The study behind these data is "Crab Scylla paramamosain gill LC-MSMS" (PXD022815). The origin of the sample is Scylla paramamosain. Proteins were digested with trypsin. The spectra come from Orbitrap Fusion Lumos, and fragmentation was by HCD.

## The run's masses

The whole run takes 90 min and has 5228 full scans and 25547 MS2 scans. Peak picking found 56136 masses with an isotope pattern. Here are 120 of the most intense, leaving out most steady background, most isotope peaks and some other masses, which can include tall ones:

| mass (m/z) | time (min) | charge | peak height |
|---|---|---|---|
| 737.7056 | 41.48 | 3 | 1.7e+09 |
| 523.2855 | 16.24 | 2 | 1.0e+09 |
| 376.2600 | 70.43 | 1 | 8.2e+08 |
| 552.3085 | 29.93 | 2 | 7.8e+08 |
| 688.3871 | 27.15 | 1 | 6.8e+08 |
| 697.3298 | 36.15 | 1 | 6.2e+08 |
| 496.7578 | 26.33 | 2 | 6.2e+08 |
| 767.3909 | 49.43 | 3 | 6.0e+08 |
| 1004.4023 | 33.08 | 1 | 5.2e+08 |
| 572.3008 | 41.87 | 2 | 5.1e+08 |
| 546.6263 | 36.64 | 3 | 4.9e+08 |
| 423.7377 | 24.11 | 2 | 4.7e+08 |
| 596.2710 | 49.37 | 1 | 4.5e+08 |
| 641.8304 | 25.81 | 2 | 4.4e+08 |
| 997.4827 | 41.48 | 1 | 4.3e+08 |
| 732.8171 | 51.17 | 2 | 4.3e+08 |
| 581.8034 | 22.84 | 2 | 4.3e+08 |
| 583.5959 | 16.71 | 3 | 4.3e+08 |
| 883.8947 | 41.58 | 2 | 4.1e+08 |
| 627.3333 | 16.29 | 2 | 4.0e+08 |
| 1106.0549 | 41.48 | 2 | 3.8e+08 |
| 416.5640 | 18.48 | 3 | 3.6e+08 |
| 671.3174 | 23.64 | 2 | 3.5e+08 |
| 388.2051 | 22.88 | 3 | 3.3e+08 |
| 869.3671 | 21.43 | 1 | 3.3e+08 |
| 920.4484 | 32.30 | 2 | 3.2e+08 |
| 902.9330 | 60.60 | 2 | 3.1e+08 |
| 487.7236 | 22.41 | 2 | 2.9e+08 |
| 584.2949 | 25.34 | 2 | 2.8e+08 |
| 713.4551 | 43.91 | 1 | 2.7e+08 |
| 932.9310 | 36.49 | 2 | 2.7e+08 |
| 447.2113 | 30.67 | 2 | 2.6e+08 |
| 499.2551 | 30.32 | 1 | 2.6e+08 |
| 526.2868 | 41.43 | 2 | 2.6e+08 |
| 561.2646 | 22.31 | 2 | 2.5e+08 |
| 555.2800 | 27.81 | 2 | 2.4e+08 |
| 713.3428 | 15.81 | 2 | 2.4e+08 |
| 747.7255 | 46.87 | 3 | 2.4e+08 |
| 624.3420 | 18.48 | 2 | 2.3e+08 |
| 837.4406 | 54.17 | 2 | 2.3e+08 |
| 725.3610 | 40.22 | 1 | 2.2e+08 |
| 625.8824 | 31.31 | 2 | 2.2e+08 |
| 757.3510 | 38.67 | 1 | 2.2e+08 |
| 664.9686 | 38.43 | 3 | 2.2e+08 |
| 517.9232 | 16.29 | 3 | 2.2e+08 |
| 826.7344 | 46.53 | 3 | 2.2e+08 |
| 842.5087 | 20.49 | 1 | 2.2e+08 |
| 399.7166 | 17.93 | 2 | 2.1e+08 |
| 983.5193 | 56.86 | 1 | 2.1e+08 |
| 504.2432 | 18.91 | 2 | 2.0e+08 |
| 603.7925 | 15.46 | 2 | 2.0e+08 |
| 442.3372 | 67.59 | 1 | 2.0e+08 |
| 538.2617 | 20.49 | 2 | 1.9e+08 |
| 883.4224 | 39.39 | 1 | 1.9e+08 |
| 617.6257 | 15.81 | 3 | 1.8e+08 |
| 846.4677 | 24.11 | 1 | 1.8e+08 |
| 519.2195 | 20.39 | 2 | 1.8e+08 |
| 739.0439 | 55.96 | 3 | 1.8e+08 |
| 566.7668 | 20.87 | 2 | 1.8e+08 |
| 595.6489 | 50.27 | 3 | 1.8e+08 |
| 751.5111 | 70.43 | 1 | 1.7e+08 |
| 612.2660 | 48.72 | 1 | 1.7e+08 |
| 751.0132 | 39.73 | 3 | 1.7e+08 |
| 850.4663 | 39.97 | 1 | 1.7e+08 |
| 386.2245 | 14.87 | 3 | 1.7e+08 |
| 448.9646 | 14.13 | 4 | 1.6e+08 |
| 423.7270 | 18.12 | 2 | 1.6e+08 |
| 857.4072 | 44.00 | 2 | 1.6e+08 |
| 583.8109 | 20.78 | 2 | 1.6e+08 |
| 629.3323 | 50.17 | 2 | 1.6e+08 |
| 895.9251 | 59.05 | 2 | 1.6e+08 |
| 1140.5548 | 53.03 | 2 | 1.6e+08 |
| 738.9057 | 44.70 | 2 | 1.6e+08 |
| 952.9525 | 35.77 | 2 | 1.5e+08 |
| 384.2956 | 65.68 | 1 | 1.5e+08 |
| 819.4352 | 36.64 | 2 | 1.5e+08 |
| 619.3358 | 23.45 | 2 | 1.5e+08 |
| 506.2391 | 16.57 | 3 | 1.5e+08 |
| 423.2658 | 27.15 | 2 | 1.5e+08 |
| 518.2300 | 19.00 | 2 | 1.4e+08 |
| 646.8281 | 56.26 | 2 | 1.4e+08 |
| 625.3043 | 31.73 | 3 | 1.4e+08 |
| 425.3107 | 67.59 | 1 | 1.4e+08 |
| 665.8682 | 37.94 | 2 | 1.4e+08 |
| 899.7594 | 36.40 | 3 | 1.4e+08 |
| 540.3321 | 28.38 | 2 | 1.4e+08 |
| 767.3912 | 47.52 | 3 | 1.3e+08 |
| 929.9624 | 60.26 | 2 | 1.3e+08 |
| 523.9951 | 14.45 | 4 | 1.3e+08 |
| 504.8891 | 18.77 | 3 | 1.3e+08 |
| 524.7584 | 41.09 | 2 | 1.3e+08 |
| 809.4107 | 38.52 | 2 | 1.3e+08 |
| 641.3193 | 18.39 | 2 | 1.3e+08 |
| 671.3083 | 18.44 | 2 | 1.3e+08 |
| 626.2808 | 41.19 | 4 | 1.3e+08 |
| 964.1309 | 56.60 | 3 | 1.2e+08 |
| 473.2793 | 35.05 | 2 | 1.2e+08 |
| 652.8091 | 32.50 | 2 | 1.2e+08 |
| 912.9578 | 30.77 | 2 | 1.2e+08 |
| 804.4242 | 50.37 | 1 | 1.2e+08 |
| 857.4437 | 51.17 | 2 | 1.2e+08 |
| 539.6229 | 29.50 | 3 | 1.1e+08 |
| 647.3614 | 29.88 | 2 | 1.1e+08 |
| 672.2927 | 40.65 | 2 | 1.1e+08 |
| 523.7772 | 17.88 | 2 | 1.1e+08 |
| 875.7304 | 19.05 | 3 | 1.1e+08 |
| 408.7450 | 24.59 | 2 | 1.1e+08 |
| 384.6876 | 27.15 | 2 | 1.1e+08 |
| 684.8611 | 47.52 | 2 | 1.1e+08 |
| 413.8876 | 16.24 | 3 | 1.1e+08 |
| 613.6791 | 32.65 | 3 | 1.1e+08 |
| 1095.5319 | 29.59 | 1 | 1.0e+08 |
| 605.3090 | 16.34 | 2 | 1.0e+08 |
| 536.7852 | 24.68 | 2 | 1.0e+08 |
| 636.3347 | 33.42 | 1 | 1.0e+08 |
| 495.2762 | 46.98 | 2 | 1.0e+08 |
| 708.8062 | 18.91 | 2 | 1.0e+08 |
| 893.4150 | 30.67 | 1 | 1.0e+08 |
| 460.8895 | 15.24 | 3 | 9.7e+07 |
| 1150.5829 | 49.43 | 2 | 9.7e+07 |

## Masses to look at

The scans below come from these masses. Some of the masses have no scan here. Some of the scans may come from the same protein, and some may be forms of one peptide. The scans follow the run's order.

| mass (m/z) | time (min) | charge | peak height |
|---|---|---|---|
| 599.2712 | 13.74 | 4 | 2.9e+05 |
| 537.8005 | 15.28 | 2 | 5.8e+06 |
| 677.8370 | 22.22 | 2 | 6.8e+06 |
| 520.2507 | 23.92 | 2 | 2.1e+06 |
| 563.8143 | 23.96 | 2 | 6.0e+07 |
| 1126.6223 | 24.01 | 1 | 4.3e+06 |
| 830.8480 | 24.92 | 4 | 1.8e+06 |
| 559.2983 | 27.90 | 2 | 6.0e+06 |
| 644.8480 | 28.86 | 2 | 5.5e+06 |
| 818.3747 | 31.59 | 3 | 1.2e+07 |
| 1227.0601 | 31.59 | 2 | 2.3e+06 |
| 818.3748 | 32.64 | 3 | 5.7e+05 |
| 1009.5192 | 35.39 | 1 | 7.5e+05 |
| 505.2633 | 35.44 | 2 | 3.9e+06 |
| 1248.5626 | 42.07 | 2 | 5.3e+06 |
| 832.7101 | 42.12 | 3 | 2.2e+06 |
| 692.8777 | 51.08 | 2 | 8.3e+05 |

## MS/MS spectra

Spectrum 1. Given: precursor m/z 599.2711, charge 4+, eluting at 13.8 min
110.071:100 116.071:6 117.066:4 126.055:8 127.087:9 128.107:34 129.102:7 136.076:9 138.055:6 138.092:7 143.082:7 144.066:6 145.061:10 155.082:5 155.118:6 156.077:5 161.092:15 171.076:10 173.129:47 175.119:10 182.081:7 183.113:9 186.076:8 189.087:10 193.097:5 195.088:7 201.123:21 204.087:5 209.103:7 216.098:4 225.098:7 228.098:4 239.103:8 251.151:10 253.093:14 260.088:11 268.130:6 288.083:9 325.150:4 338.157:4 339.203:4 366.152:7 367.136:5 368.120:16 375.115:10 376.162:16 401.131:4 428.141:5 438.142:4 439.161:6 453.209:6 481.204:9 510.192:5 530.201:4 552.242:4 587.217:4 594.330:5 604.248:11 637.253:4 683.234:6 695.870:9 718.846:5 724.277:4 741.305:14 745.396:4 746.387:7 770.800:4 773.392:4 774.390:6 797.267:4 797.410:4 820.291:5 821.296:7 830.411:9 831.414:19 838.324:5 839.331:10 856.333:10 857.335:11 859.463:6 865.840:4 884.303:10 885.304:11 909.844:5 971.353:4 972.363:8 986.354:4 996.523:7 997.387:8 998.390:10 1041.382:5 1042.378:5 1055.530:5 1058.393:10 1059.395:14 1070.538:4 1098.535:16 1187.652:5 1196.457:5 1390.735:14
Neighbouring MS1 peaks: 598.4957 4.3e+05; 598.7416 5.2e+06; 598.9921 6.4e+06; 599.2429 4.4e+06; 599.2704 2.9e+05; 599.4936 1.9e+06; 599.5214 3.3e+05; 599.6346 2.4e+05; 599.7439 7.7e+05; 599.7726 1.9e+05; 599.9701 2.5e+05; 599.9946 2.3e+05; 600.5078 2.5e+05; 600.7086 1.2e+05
Ranking:
#1 TNQENQDQSESHHLQQEVSR | 60%
Assigned peaks: 110.071 -> H immonium, 175.119 -> y1, 216.098 -> b2, 718.846 -> y12++, 859.463 -> y7, 996.523 -> y8

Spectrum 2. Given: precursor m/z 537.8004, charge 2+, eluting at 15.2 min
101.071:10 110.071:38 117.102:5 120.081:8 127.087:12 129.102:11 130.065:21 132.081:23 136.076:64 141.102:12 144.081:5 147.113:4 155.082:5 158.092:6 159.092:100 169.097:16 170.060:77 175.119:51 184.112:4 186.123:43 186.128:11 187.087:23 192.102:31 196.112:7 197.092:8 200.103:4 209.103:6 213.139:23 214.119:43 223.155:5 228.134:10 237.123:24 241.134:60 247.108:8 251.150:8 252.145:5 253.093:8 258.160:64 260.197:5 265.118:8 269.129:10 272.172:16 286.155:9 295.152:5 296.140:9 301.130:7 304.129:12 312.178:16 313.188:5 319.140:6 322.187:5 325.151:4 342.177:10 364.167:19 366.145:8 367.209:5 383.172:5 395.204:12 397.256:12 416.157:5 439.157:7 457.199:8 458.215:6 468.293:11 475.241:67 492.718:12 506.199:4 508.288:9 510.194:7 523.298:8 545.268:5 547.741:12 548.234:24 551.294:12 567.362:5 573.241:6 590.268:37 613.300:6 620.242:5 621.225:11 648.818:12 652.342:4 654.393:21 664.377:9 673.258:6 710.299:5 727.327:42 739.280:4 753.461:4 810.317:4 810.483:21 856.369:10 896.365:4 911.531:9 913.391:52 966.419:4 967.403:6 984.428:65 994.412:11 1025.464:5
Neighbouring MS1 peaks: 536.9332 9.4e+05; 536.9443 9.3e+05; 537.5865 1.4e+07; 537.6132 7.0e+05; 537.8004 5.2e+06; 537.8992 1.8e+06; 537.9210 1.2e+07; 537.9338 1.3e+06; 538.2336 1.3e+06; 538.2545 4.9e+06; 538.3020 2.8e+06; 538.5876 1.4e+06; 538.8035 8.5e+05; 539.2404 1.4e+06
Ranking:
#1 YTGVSVAHIK | 99%
Assigned peaks: 110.071 -> H immonium, 129.102 -> y1-H2O, 136.076 -> Y immonium, 147.113 -> y1, 237.123 -> a2, 247.108 -> b2-H2O, 260.197 -> y2, 265.118 -> b2, 304.129 -> b3-H2O, 397.256 -> y3, 468.293 -> y4, 567.362 -> y5, 654.393 -> y6, 753.461 -> y7, 810.483 -> y8, 911.531 -> y9

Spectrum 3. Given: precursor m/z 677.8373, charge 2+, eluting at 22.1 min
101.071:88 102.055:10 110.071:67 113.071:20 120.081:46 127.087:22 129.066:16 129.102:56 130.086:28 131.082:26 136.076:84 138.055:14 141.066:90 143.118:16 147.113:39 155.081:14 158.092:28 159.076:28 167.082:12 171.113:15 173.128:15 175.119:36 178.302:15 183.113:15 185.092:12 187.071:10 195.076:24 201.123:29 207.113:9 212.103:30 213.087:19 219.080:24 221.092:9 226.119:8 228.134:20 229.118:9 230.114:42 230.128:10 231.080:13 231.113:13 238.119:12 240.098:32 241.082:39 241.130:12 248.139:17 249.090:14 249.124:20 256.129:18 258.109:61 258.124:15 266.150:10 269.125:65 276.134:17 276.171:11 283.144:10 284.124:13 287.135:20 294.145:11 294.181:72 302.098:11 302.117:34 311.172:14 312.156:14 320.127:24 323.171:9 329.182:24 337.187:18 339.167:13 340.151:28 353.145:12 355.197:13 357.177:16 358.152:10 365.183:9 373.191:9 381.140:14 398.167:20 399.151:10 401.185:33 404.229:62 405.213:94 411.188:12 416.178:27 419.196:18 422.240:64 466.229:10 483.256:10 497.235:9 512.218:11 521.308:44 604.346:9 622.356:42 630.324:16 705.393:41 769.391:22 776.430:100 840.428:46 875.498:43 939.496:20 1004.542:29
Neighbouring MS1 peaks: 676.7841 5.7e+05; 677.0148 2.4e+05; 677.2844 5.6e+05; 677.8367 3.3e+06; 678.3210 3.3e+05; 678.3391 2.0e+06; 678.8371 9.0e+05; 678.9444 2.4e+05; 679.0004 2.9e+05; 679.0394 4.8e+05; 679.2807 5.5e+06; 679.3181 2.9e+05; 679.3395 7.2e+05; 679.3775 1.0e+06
Ranking:
#1 GTQEVAM(ox)TVQFK | 99%
Assigned peaks: 101.071 -> Q immonium, 102.055 -> E immonium, 120.081 -> F immonium, 129.102 -> y1-H2O, 130.086 -> y1-NH3, 131.082 -> a2, 141.066 -> b2-H2O, 147.113 -> y1, 159.076 -> b2, 269.125 -> b3-H2O, 276.171 -> y2-H2O, 287.135 -> b3, 294.181 -> y2, 302.117 -> internal AM(ox)T-H2O, 311.172 -> internal TVQ-H2O, 320.127 -> internal AM(ox)T, 329.182 -> internal TVQ, 339.167 -> internal QEV-H2O, 357.177 -> internal QEV, 398.167 -> b4-H2O, 399.151 -> b4-NH3, 404.229 -> y3-H2O, 405.213 -> y3-NH3, 416.178 -> b4, 419.196 -> internal VAM(ox)T, 422.240 -> y3, 497.235 -> b5-H2O, 521.308 -> y4, 604.346 -> y5-H2O, 622.356 -> y5, 705.393 -> y6-CH4SO, 769.391 -> y6, 776.430 -> y7-CH4SO, 840.428 -> y7, 875.498 -> y8-CH4SO, 939.496 -> y8, 1004.542 -> y9-CH4SO

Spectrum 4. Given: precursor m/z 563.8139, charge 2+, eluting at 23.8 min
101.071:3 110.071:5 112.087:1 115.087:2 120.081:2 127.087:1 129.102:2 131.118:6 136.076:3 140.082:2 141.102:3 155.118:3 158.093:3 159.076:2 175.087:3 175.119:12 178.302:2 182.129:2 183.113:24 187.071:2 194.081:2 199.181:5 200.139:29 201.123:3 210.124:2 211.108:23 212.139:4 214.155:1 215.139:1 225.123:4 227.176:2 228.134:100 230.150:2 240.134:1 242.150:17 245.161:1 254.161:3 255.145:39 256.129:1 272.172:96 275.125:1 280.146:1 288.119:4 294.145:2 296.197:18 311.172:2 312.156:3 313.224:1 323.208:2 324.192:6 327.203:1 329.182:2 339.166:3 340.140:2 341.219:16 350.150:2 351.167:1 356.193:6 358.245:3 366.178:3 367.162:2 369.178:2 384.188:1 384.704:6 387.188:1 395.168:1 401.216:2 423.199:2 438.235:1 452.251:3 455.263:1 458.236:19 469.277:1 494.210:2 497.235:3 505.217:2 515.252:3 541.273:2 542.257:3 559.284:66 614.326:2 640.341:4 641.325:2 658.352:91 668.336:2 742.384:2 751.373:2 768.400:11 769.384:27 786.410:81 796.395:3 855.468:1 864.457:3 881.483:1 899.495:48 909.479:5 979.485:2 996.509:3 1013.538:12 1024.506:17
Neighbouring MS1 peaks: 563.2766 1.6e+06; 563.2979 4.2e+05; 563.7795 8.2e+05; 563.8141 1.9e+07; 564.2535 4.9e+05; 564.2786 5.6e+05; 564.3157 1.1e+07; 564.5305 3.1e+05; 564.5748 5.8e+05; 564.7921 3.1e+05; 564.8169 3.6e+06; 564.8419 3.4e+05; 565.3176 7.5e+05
Ranking:
#1 LNIQVTGEPR | 99%
Assigned peaks: 101.071 -> Q immonium, 112.087 -> R-NH3 immonium, 158.093 -> y1-NH3, 159.076 -> internal TG, 175.119 -> y1, 183.113 -> internal VT-H2O, 187.071 -> internal GE, 200.139 -> a2, 201.123 -> internal VT, 210.124 -> b2-H2O, 211.108 -> b2-NH3, 214.155 -> internal IQ-CO, 228.134 -> b2, 242.150 -> internal IQ, 254.161 -> y2-H2O, 255.145 -> y2-NH3, 272.172 -> y2, 280.146 -> y5++, 288.119 -> internal TGE, 311.172 -> internal QVT-H2O, 313.224 -> a3, 323.208 -> b3-H2O, 324.192 -> b3-NH3, 329.182 -> internal QVT, 341.219 -> b3, 356.193 -> internal NIQ, 384.188 -> y3-NH3, 384.704 -> y7-H2O++, 387.188 -> internal VTGE, 401.216 -> y3, 452.251 -> b4-NH3, 455.263 -> internal NIQV, 458.236 -> y4, 469.277 -> b4, 541.273 -> y5-H2O, 542.257 -> y5-NH3, 559.284 -> y5, 640.341 -> y6-H2O, 641.325 -> y6-NH3, 658.352 -> y6, 768.400 -> y7-H2O, 769.384 -> y7-NH3, 786.410 -> y7, 881.483 -> y8-H2O, 899.495 -> y8, 996.509 -> y9-NH3, 1013.538 -> y9

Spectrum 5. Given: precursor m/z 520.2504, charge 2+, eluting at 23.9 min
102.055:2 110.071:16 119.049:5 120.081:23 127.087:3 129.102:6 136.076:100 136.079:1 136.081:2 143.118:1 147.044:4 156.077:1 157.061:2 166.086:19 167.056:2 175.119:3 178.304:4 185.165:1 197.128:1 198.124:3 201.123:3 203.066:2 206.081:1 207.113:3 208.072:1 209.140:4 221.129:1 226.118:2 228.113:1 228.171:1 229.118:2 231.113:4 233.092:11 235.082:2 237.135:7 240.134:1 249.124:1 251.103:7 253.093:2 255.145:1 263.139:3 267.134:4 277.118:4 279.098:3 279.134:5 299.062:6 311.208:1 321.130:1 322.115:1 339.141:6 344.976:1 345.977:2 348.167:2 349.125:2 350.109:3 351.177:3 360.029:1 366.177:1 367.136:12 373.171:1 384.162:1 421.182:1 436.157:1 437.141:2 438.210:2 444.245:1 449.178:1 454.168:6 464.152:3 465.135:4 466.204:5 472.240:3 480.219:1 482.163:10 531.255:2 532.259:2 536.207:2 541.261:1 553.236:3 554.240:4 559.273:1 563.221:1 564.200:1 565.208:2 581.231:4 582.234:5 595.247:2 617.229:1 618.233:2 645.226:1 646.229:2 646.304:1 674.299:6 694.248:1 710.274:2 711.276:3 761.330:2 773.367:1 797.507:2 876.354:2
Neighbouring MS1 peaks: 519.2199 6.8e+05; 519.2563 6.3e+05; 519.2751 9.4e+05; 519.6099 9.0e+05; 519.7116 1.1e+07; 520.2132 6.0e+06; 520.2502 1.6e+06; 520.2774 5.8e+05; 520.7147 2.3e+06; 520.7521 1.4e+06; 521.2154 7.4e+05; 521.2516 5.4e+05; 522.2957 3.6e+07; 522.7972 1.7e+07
Ranking:
#1 SDVKEDVTF | 65%
Assigned peaks: 102.055 -> E immonium, 120.081 -> F immonium, 166.086 -> y1, 203.066 -> b2, 249.124 -> y2-H2O, 267.134 -> y2, 541.261 -> b5-H2O, 559.273 -> b5, 646.304 -> a6, 674.299 -> b6, 773.367 -> b7

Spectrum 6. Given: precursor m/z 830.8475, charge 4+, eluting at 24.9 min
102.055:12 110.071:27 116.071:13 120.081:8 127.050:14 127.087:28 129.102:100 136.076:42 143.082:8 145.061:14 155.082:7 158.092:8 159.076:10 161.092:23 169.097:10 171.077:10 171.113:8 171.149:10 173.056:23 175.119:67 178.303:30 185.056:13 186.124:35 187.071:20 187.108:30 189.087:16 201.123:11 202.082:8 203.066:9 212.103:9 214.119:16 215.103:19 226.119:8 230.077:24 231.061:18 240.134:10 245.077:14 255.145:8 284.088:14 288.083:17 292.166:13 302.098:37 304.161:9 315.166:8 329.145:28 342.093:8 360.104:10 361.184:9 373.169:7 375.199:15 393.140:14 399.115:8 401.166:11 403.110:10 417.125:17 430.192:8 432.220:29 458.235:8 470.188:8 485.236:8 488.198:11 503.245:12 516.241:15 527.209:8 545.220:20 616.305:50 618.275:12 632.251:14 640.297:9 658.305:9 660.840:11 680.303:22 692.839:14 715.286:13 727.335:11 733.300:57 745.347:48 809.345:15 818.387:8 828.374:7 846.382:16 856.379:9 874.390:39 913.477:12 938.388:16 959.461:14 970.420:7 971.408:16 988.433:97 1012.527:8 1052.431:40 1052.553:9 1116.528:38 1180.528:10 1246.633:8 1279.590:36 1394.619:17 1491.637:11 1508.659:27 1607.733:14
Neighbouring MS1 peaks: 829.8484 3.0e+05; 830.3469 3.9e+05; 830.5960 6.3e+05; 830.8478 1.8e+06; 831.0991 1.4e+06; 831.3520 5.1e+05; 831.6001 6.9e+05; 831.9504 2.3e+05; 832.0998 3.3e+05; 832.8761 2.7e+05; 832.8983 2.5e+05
Ranking:
#1 TSGKEDDIGDDDGEDVVNDYKNEEGTM(ox)AER at M+1 | 90%
Assigned peaks: 102.055 -> E immonium, 136.076 -> Y immonium, 158.092 -> y1-NH3, 161.092 -> a2, 171.077 -> b2-H2O, 175.119 -> y1, 189.087 -> b2, 284.088 -> internal DGE-H2O, 288.083 -> internal GDD, 302.098 -> internal DGE, 304.161 -> y2, 315.166 -> internal GKE, 329.145 -> internal VND, 342.093 -> internal EDD-H2O, 360.104 -> internal EDD, 373.169 -> internal KED, 375.199 -> y3, 393.140 -> internal NDY, 401.166 -> internal DDIG, 403.110 -> internal GDDD, 417.125 -> internal DDGE, 430.192 -> internal GKED, 458.235 -> y4-CH4SO, 485.236 -> b5-H2O, 488.198 -> internal KEDD, 503.245 -> b5, 616.305 -> y6-CH4SO, 618.275 -> b6, 680.303 -> y6, 715.286 -> b7-H2O, 733.300 -> b7, 745.347 -> y7-CH4SO, 809.345 -> y7, 818.387 -> a8, 828.374 -> b8-H2O, 846.382 -> b8, 874.390 -> y8-CH4SO, 938.388 -> y8, 988.433 -> y9-CH4SO, 1052.431 -> y9, 1116.528 -> y10-CH4SO, 1180.528 -> y10, 1279.590 -> y11-CH4SO, 1394.619 -> y12-CH4SO, 1508.659 -> y13-CH4SO, 1607.733 -> y14-CH4SO

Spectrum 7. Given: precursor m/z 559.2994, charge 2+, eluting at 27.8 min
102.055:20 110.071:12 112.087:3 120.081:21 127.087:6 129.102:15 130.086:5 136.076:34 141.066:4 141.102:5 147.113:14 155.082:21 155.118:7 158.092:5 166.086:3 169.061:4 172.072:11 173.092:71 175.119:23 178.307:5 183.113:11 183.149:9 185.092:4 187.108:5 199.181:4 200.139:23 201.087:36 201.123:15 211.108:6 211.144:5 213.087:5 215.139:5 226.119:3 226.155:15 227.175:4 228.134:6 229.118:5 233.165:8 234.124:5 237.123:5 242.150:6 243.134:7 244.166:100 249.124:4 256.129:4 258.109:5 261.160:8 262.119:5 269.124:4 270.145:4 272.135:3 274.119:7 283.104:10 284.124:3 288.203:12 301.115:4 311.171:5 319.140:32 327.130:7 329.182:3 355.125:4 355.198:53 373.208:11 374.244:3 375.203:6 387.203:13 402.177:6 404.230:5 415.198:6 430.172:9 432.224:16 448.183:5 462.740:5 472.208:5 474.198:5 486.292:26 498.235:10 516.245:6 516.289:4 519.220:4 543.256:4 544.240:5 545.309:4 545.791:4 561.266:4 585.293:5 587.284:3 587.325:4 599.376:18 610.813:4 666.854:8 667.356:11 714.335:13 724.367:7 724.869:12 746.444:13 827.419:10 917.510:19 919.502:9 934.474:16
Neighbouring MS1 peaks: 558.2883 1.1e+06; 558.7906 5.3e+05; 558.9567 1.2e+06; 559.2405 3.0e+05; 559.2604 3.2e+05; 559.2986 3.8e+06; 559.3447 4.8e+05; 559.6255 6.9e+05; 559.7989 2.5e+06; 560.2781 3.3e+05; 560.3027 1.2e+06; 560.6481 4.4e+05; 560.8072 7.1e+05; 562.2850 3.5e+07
Ranking:
#1 AEGNFIIEPK | 99%
Assigned peaks: 102.055 -> E immonium, 120.081 -> F immonium, 129.102 -> y1-H2O, 130.086 -> y1-NH3, 147.113 -> y1, 173.092 -> a2, 201.087 -> b2, 226.155 -> y2-H2O, 244.166 -> y2, 258.109 -> b3, 283.104 -> internal EGN-H2O, 301.115 -> internal EGN, 319.140 -> internal GNF, 355.125 -> b4-NH3, 355.198 -> y3-H2O, 373.208 -> y3, 374.244 -> internal FII, 375.203 -> internal NFI, 432.224 -> internal GNFI, 448.183 -> internal EGNF, 486.292 -> y4, 519.220 -> b5, 599.376 -> y5, 746.444 -> y6, 917.510 -> y8

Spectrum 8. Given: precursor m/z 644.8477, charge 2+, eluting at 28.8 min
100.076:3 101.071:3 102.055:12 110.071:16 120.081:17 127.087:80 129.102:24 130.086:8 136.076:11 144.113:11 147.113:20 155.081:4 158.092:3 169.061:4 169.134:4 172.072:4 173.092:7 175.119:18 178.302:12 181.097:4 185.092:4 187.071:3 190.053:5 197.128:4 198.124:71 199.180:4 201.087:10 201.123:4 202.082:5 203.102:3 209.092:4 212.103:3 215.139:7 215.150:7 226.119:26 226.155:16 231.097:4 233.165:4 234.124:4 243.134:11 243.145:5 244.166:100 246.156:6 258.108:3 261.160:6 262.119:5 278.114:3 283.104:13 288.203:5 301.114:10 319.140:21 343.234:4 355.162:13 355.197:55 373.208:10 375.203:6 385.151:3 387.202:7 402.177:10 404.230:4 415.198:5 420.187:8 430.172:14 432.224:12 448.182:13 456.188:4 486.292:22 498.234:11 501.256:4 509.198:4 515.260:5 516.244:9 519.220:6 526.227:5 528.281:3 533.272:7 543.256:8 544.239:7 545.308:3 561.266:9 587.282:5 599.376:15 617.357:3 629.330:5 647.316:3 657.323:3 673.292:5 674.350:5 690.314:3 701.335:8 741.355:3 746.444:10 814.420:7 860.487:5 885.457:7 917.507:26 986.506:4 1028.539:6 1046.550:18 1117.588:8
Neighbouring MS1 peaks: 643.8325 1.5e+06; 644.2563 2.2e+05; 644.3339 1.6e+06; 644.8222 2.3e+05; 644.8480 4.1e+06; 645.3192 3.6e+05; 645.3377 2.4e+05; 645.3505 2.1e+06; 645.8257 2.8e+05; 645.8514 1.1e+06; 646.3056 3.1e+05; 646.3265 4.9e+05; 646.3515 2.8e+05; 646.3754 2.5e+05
Against scan 7, this peptide measures about 171.10 Da heavier. The peaks in common include that scan's y1, y2, y3, y4, y5, y6 and y8. Shifted by that mass: scan 7's b5 to 690.314 (b6 here).
Ranking:
#1 K(carb)AEGNFIIEPK | 90%
Assigned peaks: 102.055 -> E immonium, 120.081 -> F immonium, 129.102 -> y1-H2O, 130.086 -> y1-NH3, 144.113 -> a1, 147.113 -> y1, 215.150 -> a2, 226.119 -> b2-NH3, 226.155 -> y2-H2O, 243.145 -> b2, 244.166 -> y2, 258.108 -> internal AEG, 283.104 -> internal EGN-H2O, 301.114 -> internal EGN, 319.140 -> internal GNF, 355.162 -> b3-NH3, 355.197 -> y3-H2O, 373.208 -> y3, 375.203 -> internal NFI, 432.224 -> internal GNFI, 448.182 -> internal EGNF, 486.292 -> y4, 515.260 -> y9-NH3++, 526.227 -> b5-NH3, 543.256 -> b5, 599.376 -> y5, 673.292 -> b6-NH3, 690.314 -> b6, 746.444 -> y6, 860.487 -> y7, 917.507 -> y8, 1028.539 -> y9-H2O, 1046.550 -> y9, 1117.588 -> y10

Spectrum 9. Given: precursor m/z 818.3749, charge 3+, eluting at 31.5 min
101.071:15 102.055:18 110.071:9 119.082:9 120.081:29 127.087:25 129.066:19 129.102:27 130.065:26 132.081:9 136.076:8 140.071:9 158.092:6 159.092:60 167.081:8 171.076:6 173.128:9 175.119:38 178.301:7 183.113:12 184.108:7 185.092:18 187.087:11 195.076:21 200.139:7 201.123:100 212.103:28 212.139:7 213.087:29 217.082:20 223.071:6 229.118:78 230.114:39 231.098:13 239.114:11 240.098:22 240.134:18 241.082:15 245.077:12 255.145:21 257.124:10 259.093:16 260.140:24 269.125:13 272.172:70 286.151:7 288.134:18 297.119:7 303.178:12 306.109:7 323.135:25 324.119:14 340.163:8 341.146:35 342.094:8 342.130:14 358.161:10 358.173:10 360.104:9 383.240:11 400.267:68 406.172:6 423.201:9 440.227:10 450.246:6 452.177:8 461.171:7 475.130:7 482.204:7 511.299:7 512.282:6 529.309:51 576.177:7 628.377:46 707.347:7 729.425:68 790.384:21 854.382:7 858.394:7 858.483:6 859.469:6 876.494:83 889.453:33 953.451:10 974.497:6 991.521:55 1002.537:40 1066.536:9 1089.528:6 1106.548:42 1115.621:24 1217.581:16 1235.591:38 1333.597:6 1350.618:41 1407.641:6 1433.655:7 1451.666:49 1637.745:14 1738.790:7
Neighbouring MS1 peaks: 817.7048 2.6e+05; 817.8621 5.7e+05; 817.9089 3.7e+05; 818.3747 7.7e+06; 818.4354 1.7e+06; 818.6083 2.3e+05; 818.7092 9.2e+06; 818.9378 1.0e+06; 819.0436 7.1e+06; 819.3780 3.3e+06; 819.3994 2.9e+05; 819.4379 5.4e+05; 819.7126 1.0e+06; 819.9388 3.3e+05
Ranking:
#1 VEETQQTWTDEDDFTVEKPR | 99%
Assigned peaks: 101.071 -> Q immonium, 102.055 -> E immonium, 120.081 -> F immonium, 158.092 -> y1-NH3, 159.092 -> W immonium, 175.119 -> y1, 201.123 -> a2, 212.103 -> internal TQ-H2O, 213.087 -> internal ET-H2O, 217.082 -> internal TD, 229.118 -> b2, 230.114 -> internal TQ, 231.098 -> internal ET, 241.082 -> internal EE-H2O, 245.077 -> internal DE, 255.145 -> y2-NH3, 257.124 -> internal QQ, 259.093 -> internal EE, 260.140 -> internal TW-CO, 272.172 -> y2, 288.134 -> internal TW, 340.163 -> internal TQQ-H2O, 342.094 -> internal DED-H2O, 358.161 -> b3, 358.173 -> internal TQQ, 360.104 -> internal DED, 383.240 -> y3-NH3, 400.267 -> y3, 475.130 -> internal DEDD, 511.299 -> y4-H2O, 512.282 -> y4-NH3, 529.309 -> y4, 628.377 -> y5, 729.425 -> y6, 858.483 -> y7-H2O, 859.469 -> y7-NH3, 876.494 -> y7, 974.497 -> y8-NH3, 991.521 -> y8, 1089.528 -> y9-NH3, 1106.548 -> y9, 1217.581 -> y10-H2O, 1235.591 -> y10, 1333.597 -> y11-NH3, 1350.618 -> y11, 1433.655 -> y12-H2O, 1451.666 -> y12, 1637.745 -> y13, 1738.790 -> y14

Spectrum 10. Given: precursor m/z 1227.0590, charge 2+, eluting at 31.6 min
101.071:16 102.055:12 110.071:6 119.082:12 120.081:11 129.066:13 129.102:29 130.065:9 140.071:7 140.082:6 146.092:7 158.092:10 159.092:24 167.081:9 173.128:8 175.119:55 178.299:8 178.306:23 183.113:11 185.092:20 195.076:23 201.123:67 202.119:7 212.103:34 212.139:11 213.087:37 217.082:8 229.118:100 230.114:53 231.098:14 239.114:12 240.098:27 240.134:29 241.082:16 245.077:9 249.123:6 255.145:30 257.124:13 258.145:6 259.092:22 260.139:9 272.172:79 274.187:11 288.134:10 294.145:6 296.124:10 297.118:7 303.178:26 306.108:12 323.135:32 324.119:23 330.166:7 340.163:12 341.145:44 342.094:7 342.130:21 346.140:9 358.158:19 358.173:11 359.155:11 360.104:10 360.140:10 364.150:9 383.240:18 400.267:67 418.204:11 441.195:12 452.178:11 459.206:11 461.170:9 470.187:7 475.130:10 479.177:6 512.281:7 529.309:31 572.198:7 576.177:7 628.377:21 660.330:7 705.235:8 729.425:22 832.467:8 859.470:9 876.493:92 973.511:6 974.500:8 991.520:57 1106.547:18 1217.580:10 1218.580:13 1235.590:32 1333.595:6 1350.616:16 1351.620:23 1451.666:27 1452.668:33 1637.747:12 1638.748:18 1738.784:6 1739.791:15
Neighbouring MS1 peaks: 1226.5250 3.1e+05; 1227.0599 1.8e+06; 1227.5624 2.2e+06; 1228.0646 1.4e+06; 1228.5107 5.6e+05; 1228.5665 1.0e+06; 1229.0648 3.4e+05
The same neutral mass as scan 9, in a different charge state and at about the same time. Recurring here: scan 9's y7, y8, y9, y10, y11, y12, y13 and y14.
Ranking:
#1 VEETQQTWTDEDDFTVEKPR | 99%
Assigned peaks: 101.071 -> Q immonium, 102.055 -> E immonium, 120.081 -> F immonium, 158.092 -> y1-NH3, 159.092 -> W immonium, 175.119 -> y1, 201.123 -> a2, 202.119 -> internal TQ-CO, 212.103 -> internal TQ-H2O, 213.087 -> internal ET-H2O, 217.082 -> internal TD, 229.118 -> b2, 230.114 -> internal TQ, 231.098 -> internal ET, 240.134 -> internal EK-H2O, 241.082 -> internal EE-H2O, 245.077 -> internal DE, 249.123 -> internal FT, 255.145 -> y2-NH3, 257.124 -> internal QQ, 258.145 -> internal EK, 259.092 -> internal EE, 260.139 -> internal TW-CO, 272.172 -> y2, 288.134 -> internal TW, 330.166 -> a3, 340.163 -> internal TQQ-H2O, 341.145 -> internal ETQ-H2O, 342.094 -> internal DED-H2O, 342.130 -> internal EET-H2O, 346.140 -> internal DFT-H2O, 358.158 -> b3, 358.173 -> internal TQQ, 359.155 -> internal ETQ, 360.104 -> internal DED, 360.140 -> internal EET, 364.150 -> internal DFT, 383.240 -> y3-NH3, 400.267 -> y3, 441.195 -> b4-H2O, 459.206 -> b4, 475.130 -> internal DEDD, 479.177 -> internal DDFT, 512.281 -> y4-NH3, 529.309 -> y4, 628.377 -> y5, 729.425 -> y6, 859.470 -> y7-NH3, 876.493 -> y7, 973.511 -> y8-H2O, 974.500 -> y8-NH3, 991.520 -> y8, 1106.547 -> y9, 1217.580 -> y10-H2O, 1218.580 -> y10-H2O M+1, 1235.590 -> y10, 1333.595 -> y11-NH3, 1350.616 -> y11, 1351.620 -> y11 M+1, 1451.666 -> y12, 1452.668 -> y12 M+1, 1637.747 -> y13, 1638.748 -> y13 M+1, 1738.784 -> y14

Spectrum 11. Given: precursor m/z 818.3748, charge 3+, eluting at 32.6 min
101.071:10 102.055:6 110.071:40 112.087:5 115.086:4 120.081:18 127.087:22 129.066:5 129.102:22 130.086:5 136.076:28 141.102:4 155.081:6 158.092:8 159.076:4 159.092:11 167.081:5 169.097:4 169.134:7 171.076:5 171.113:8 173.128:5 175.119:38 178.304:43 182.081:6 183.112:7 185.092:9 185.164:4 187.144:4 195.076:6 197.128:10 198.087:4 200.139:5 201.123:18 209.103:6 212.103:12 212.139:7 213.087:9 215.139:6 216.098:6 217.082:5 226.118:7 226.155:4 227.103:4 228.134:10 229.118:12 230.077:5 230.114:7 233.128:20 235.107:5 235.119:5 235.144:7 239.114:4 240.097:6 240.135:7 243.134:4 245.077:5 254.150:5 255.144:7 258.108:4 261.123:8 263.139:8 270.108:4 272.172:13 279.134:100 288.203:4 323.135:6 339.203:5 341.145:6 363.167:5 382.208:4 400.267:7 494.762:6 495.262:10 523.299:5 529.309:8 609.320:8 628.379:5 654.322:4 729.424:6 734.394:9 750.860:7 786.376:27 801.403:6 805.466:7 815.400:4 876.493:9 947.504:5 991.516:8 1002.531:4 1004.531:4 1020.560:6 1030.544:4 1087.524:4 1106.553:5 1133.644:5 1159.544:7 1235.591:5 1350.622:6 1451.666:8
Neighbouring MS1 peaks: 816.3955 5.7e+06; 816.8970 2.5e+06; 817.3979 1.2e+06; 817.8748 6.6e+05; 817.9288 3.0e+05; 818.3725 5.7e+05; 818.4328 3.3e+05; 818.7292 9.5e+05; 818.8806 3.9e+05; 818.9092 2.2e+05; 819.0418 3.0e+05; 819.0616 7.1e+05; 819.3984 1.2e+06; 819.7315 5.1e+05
The same precursor as scan 9. The peaks in common include scan 9's y5, y6, y7, y8, y9, y10, y11 and y12.
Ranking:
#1 VEETQQTWTDEDDFTVEKPR | 99%
Assigned peaks: 101.071 -> Q immonium, 102.055 -> E immonium, 112.087 -> R-NH3 immonium, 120.081 -> F immonium, 158.092 -> y1-NH3, 159.092 -> W immonium, 175.119 -> y1, 201.123 -> a2, 229.118 -> b2, 255.144 -> y2-NH3, 272.172 -> y2, 400.267 -> y3, 529.309 -> y4, 628.379 -> y5, 729.424 -> y6, 876.493 -> y7, 991.516 -> y8, 1106.553 -> y9, 1235.591 -> y10, 1350.622 -> y11, 1451.666 -> y12

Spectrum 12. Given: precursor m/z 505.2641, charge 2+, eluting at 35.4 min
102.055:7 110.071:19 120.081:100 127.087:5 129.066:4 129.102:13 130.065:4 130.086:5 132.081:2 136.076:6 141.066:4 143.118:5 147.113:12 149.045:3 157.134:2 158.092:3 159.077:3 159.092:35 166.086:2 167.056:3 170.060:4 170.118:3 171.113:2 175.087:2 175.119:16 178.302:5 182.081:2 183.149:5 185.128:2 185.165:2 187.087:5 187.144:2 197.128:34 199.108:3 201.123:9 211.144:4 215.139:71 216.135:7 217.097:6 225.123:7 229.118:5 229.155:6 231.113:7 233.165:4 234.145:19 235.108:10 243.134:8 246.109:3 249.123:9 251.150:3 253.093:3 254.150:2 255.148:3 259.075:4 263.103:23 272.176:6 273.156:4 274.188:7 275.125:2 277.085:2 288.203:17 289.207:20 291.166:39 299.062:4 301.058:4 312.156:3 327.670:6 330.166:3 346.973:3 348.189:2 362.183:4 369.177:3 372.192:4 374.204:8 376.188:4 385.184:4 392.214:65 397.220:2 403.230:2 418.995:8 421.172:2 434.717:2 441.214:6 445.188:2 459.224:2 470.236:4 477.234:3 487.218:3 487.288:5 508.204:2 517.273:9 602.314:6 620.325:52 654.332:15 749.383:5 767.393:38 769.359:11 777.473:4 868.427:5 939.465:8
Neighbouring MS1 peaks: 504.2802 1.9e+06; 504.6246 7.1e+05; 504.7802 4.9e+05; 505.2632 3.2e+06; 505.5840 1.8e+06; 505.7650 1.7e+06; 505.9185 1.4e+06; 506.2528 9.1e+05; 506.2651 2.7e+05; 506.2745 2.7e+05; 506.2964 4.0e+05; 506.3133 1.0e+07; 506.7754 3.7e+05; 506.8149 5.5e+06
Ranking:
#1 ELFDITGSK | 98%
Assigned peaks: 102.055 -> a1, 120.081 -> F immonium, 129.102 -> y1-H2O, 130.086 -> y1-NH3, 141.066 -> internal TG-H2O, 147.113 -> y1, 159.077 -> internal TG, 201.123 -> internal DI-CO, 215.139 -> a2, 216.135 -> y2-H2O, 225.123 -> b2-H2O, 229.118 -> internal DI, 234.145 -> y2, 235.108 -> internal FD-CO, 243.134 -> b2, 246.109 -> internal TGS, 263.103 -> internal FD, 273.156 -> y3-H2O, 291.166 -> y3, 312.156 -> internal DIT-H2O, 330.166 -> internal DIT, 372.192 -> b3-H2O, 374.204 -> y4-H2O, 376.188 -> internal LFD, 392.214 -> y4, 477.234 -> internal FDIT, 487.218 -> b4-H2O, 487.288 -> y5-H2O, 602.314 -> y6-H2O, 620.325 -> y6, 749.383 -> y7-H2O, 767.393 -> y7
Looks chimeric with: EFWIAVDHNEVR, charge 3, m/z 505.58; its peaks: 175.119 -> y1, 274.188 -> y2, 403.230 -> y3, 517.273 -> y4, 654.332 -> y5, 769.359 -> y6, 868.427 -> y7, 939.465 -> y8

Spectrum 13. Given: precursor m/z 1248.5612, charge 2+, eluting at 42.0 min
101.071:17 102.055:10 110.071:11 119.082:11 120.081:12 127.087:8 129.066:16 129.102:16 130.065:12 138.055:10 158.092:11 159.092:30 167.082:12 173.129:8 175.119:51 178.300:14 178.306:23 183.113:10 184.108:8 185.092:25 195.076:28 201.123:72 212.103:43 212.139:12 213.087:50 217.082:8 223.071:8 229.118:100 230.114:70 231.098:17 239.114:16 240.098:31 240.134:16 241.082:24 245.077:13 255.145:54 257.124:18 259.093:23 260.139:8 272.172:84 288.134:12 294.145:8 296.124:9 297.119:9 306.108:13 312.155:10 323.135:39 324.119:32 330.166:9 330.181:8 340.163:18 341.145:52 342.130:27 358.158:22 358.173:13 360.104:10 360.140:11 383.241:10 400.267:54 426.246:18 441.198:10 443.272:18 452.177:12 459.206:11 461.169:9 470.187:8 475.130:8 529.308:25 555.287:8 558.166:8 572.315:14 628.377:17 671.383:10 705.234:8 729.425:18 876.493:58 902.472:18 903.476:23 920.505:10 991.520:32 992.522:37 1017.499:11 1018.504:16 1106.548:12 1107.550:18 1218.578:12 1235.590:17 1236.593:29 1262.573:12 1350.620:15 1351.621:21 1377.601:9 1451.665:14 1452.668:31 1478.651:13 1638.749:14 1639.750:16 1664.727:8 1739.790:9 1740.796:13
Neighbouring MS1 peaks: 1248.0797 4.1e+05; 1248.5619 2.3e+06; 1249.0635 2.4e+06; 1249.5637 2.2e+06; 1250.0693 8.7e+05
Ranking: unknown

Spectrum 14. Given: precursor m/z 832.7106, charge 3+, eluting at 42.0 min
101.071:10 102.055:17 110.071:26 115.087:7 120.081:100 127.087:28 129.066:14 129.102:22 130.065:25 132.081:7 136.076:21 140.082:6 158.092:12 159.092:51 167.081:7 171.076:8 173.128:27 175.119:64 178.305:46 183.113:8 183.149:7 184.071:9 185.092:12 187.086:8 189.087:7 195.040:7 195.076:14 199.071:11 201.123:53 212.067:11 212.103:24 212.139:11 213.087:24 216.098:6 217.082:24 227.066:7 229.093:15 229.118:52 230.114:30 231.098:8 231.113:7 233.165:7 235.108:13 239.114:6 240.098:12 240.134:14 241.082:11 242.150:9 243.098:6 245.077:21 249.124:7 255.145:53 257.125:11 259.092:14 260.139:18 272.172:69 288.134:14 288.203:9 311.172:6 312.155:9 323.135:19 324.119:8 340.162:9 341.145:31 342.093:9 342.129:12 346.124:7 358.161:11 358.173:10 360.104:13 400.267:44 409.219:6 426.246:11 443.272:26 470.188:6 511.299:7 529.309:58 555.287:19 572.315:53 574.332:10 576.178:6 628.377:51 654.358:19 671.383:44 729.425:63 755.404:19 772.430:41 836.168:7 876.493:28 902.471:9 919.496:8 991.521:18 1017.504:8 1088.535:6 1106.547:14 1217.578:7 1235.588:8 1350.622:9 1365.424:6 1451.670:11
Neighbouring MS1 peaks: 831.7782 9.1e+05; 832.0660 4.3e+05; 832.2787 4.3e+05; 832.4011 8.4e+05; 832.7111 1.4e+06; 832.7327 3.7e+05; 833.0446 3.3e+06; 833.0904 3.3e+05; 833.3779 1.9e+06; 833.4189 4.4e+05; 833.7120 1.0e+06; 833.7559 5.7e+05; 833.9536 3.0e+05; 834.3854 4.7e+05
Ranking: unassigned

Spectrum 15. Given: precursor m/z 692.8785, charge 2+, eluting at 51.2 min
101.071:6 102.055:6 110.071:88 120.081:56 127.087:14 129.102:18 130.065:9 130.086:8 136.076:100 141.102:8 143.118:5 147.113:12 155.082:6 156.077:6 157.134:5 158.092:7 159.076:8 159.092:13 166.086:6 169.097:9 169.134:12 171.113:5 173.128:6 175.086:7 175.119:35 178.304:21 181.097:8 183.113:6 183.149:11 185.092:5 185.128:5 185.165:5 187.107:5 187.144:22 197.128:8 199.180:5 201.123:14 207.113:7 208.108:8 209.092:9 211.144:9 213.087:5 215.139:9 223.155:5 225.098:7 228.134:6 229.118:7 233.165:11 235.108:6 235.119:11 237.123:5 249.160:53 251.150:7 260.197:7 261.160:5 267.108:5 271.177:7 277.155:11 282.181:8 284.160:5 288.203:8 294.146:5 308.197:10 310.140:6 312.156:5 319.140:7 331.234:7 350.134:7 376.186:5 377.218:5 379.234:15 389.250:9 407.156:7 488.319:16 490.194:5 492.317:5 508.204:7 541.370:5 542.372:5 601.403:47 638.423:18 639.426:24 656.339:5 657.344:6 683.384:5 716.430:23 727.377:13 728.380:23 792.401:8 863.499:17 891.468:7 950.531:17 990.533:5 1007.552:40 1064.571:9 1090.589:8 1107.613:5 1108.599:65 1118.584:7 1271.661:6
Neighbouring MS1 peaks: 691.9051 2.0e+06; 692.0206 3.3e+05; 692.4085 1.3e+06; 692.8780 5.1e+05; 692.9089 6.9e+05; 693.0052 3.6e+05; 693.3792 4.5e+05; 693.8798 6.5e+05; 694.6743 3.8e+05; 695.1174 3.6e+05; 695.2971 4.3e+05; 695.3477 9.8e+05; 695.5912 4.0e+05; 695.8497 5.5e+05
Ranking:
#1 LYTGSFDIVTLR | 99%
Assigned peaks: 120.081 -> F immonium, 136.076 -> Y immonium, 158.092 -> y1-NH3, 159.076 -> internal TG, 173.128 -> internal VT-CO, 175.119 -> y1, 183.113 -> internal VT-H2O, 187.144 -> internal TL-CO, 197.128 -> internal TL-H2O, 201.123 -> internal VT, 207.113 -> internal SF-CO, 215.139 -> internal TL, 229.118 -> internal DI, 235.108 -> internal SF, 249.160 -> a2, 271.177 -> y2-NH3, 277.155 -> b2, 288.203 -> y2, 350.134 -> internal SFD, 376.186 -> internal FDI, 389.250 -> y3, 407.156 -> internal GSFD, 488.319 -> y4, 601.403 -> y5, 716.430 -> y6, 863.499 -> y7, 950.531 -> y8, 990.533 -> y9-NH3, 1007.552 -> y9, 1090.589 -> y10-H2O, 1108.599 -> y10, 1271.661 -> y11

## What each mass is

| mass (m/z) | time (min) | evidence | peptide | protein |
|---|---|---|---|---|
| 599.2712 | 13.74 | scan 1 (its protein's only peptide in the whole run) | TNQENQDQSESHHLQQEVSR (uncertain) | Early endosome antigen 1 (A0AAW0U6T5), if the peptide is right (rests on one peptide) |
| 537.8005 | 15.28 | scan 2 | YTGVSVAHIK | protein-glutamine gamma-glutamyltransferase (A0AAW0T978) |
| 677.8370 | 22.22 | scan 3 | GTQEVAM(ox)TVQFK | protein-glutamine gamma-glutamyltransferase (A0AAW0T978) |
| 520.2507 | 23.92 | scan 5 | SDVKEDVTF (uncertain) | protein-glutamine gamma-glutamyltransferase (A0AAW0T978), if the peptide is right |
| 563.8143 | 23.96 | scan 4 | LNIQVTGEPR | protein-glutamine gamma-glutamyltransferase (A0AAW0T978) |
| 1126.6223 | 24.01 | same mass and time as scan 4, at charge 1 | LNIQVTGEPR | protein-glutamine gamma-glutamyltransferase (A0AAW0T978) |
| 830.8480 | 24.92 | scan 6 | TSGKEDDIGDDDGEDVVNDYKNEEGTM(ox)AER at M+1 | protein-glutamine gamma-glutamyltransferase (A0AAW0T978) |
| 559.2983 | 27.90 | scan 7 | AEGNFIIEPK | protein-glutamine gamma-glutamyltransferase (A0AAW0T978) |
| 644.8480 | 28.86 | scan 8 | K(carb)AEGNFIIEPK | protein-glutamine gamma-glutamyltransferase (A0AAW0T978) |
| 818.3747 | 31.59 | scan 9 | VEETQQTWTDEDDFTVEKPR | protein-glutamine gamma-glutamyltransferase (A0AAW0T978) |
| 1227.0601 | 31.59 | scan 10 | VEETQQTWTDEDDFTVEKPR | protein-glutamine gamma-glutamyltransferase (A0AAW0T978) |
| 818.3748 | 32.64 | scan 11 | VEETQQTWTDEDDFTVEKPR | protein-glutamine gamma-glutamyltransferase (A0AAW0T978) |
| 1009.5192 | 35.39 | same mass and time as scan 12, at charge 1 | ELFDITGSK | protein-glutamine gamma-glutamyltransferase (A0AAW0T978) |
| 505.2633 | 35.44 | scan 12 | ELFDITGSK | protein-glutamine gamma-glutamyltransferase (A0AAW0T978) |
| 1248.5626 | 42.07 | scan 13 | unknown | - |
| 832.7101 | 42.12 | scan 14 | unknown | - |
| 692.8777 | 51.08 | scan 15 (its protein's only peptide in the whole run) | LYTGSFDIVTLR | Alanine--glyoxylate aminotransferase 2, mitochondrial (A0AAW0T145) (rests on one peptide) |

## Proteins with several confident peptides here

- Scans 2, 3, 4, 6, 7, 8, 9, 10, 11 and 12: 8 peptides of protein-glutamine gamma-glutamyltransferase (O3P69_015979, A0AAW0T978). These scans cover residues 482-511, 581-613, 633-662 and 735-743 of its 751 residues. Scan 5 may belong here too.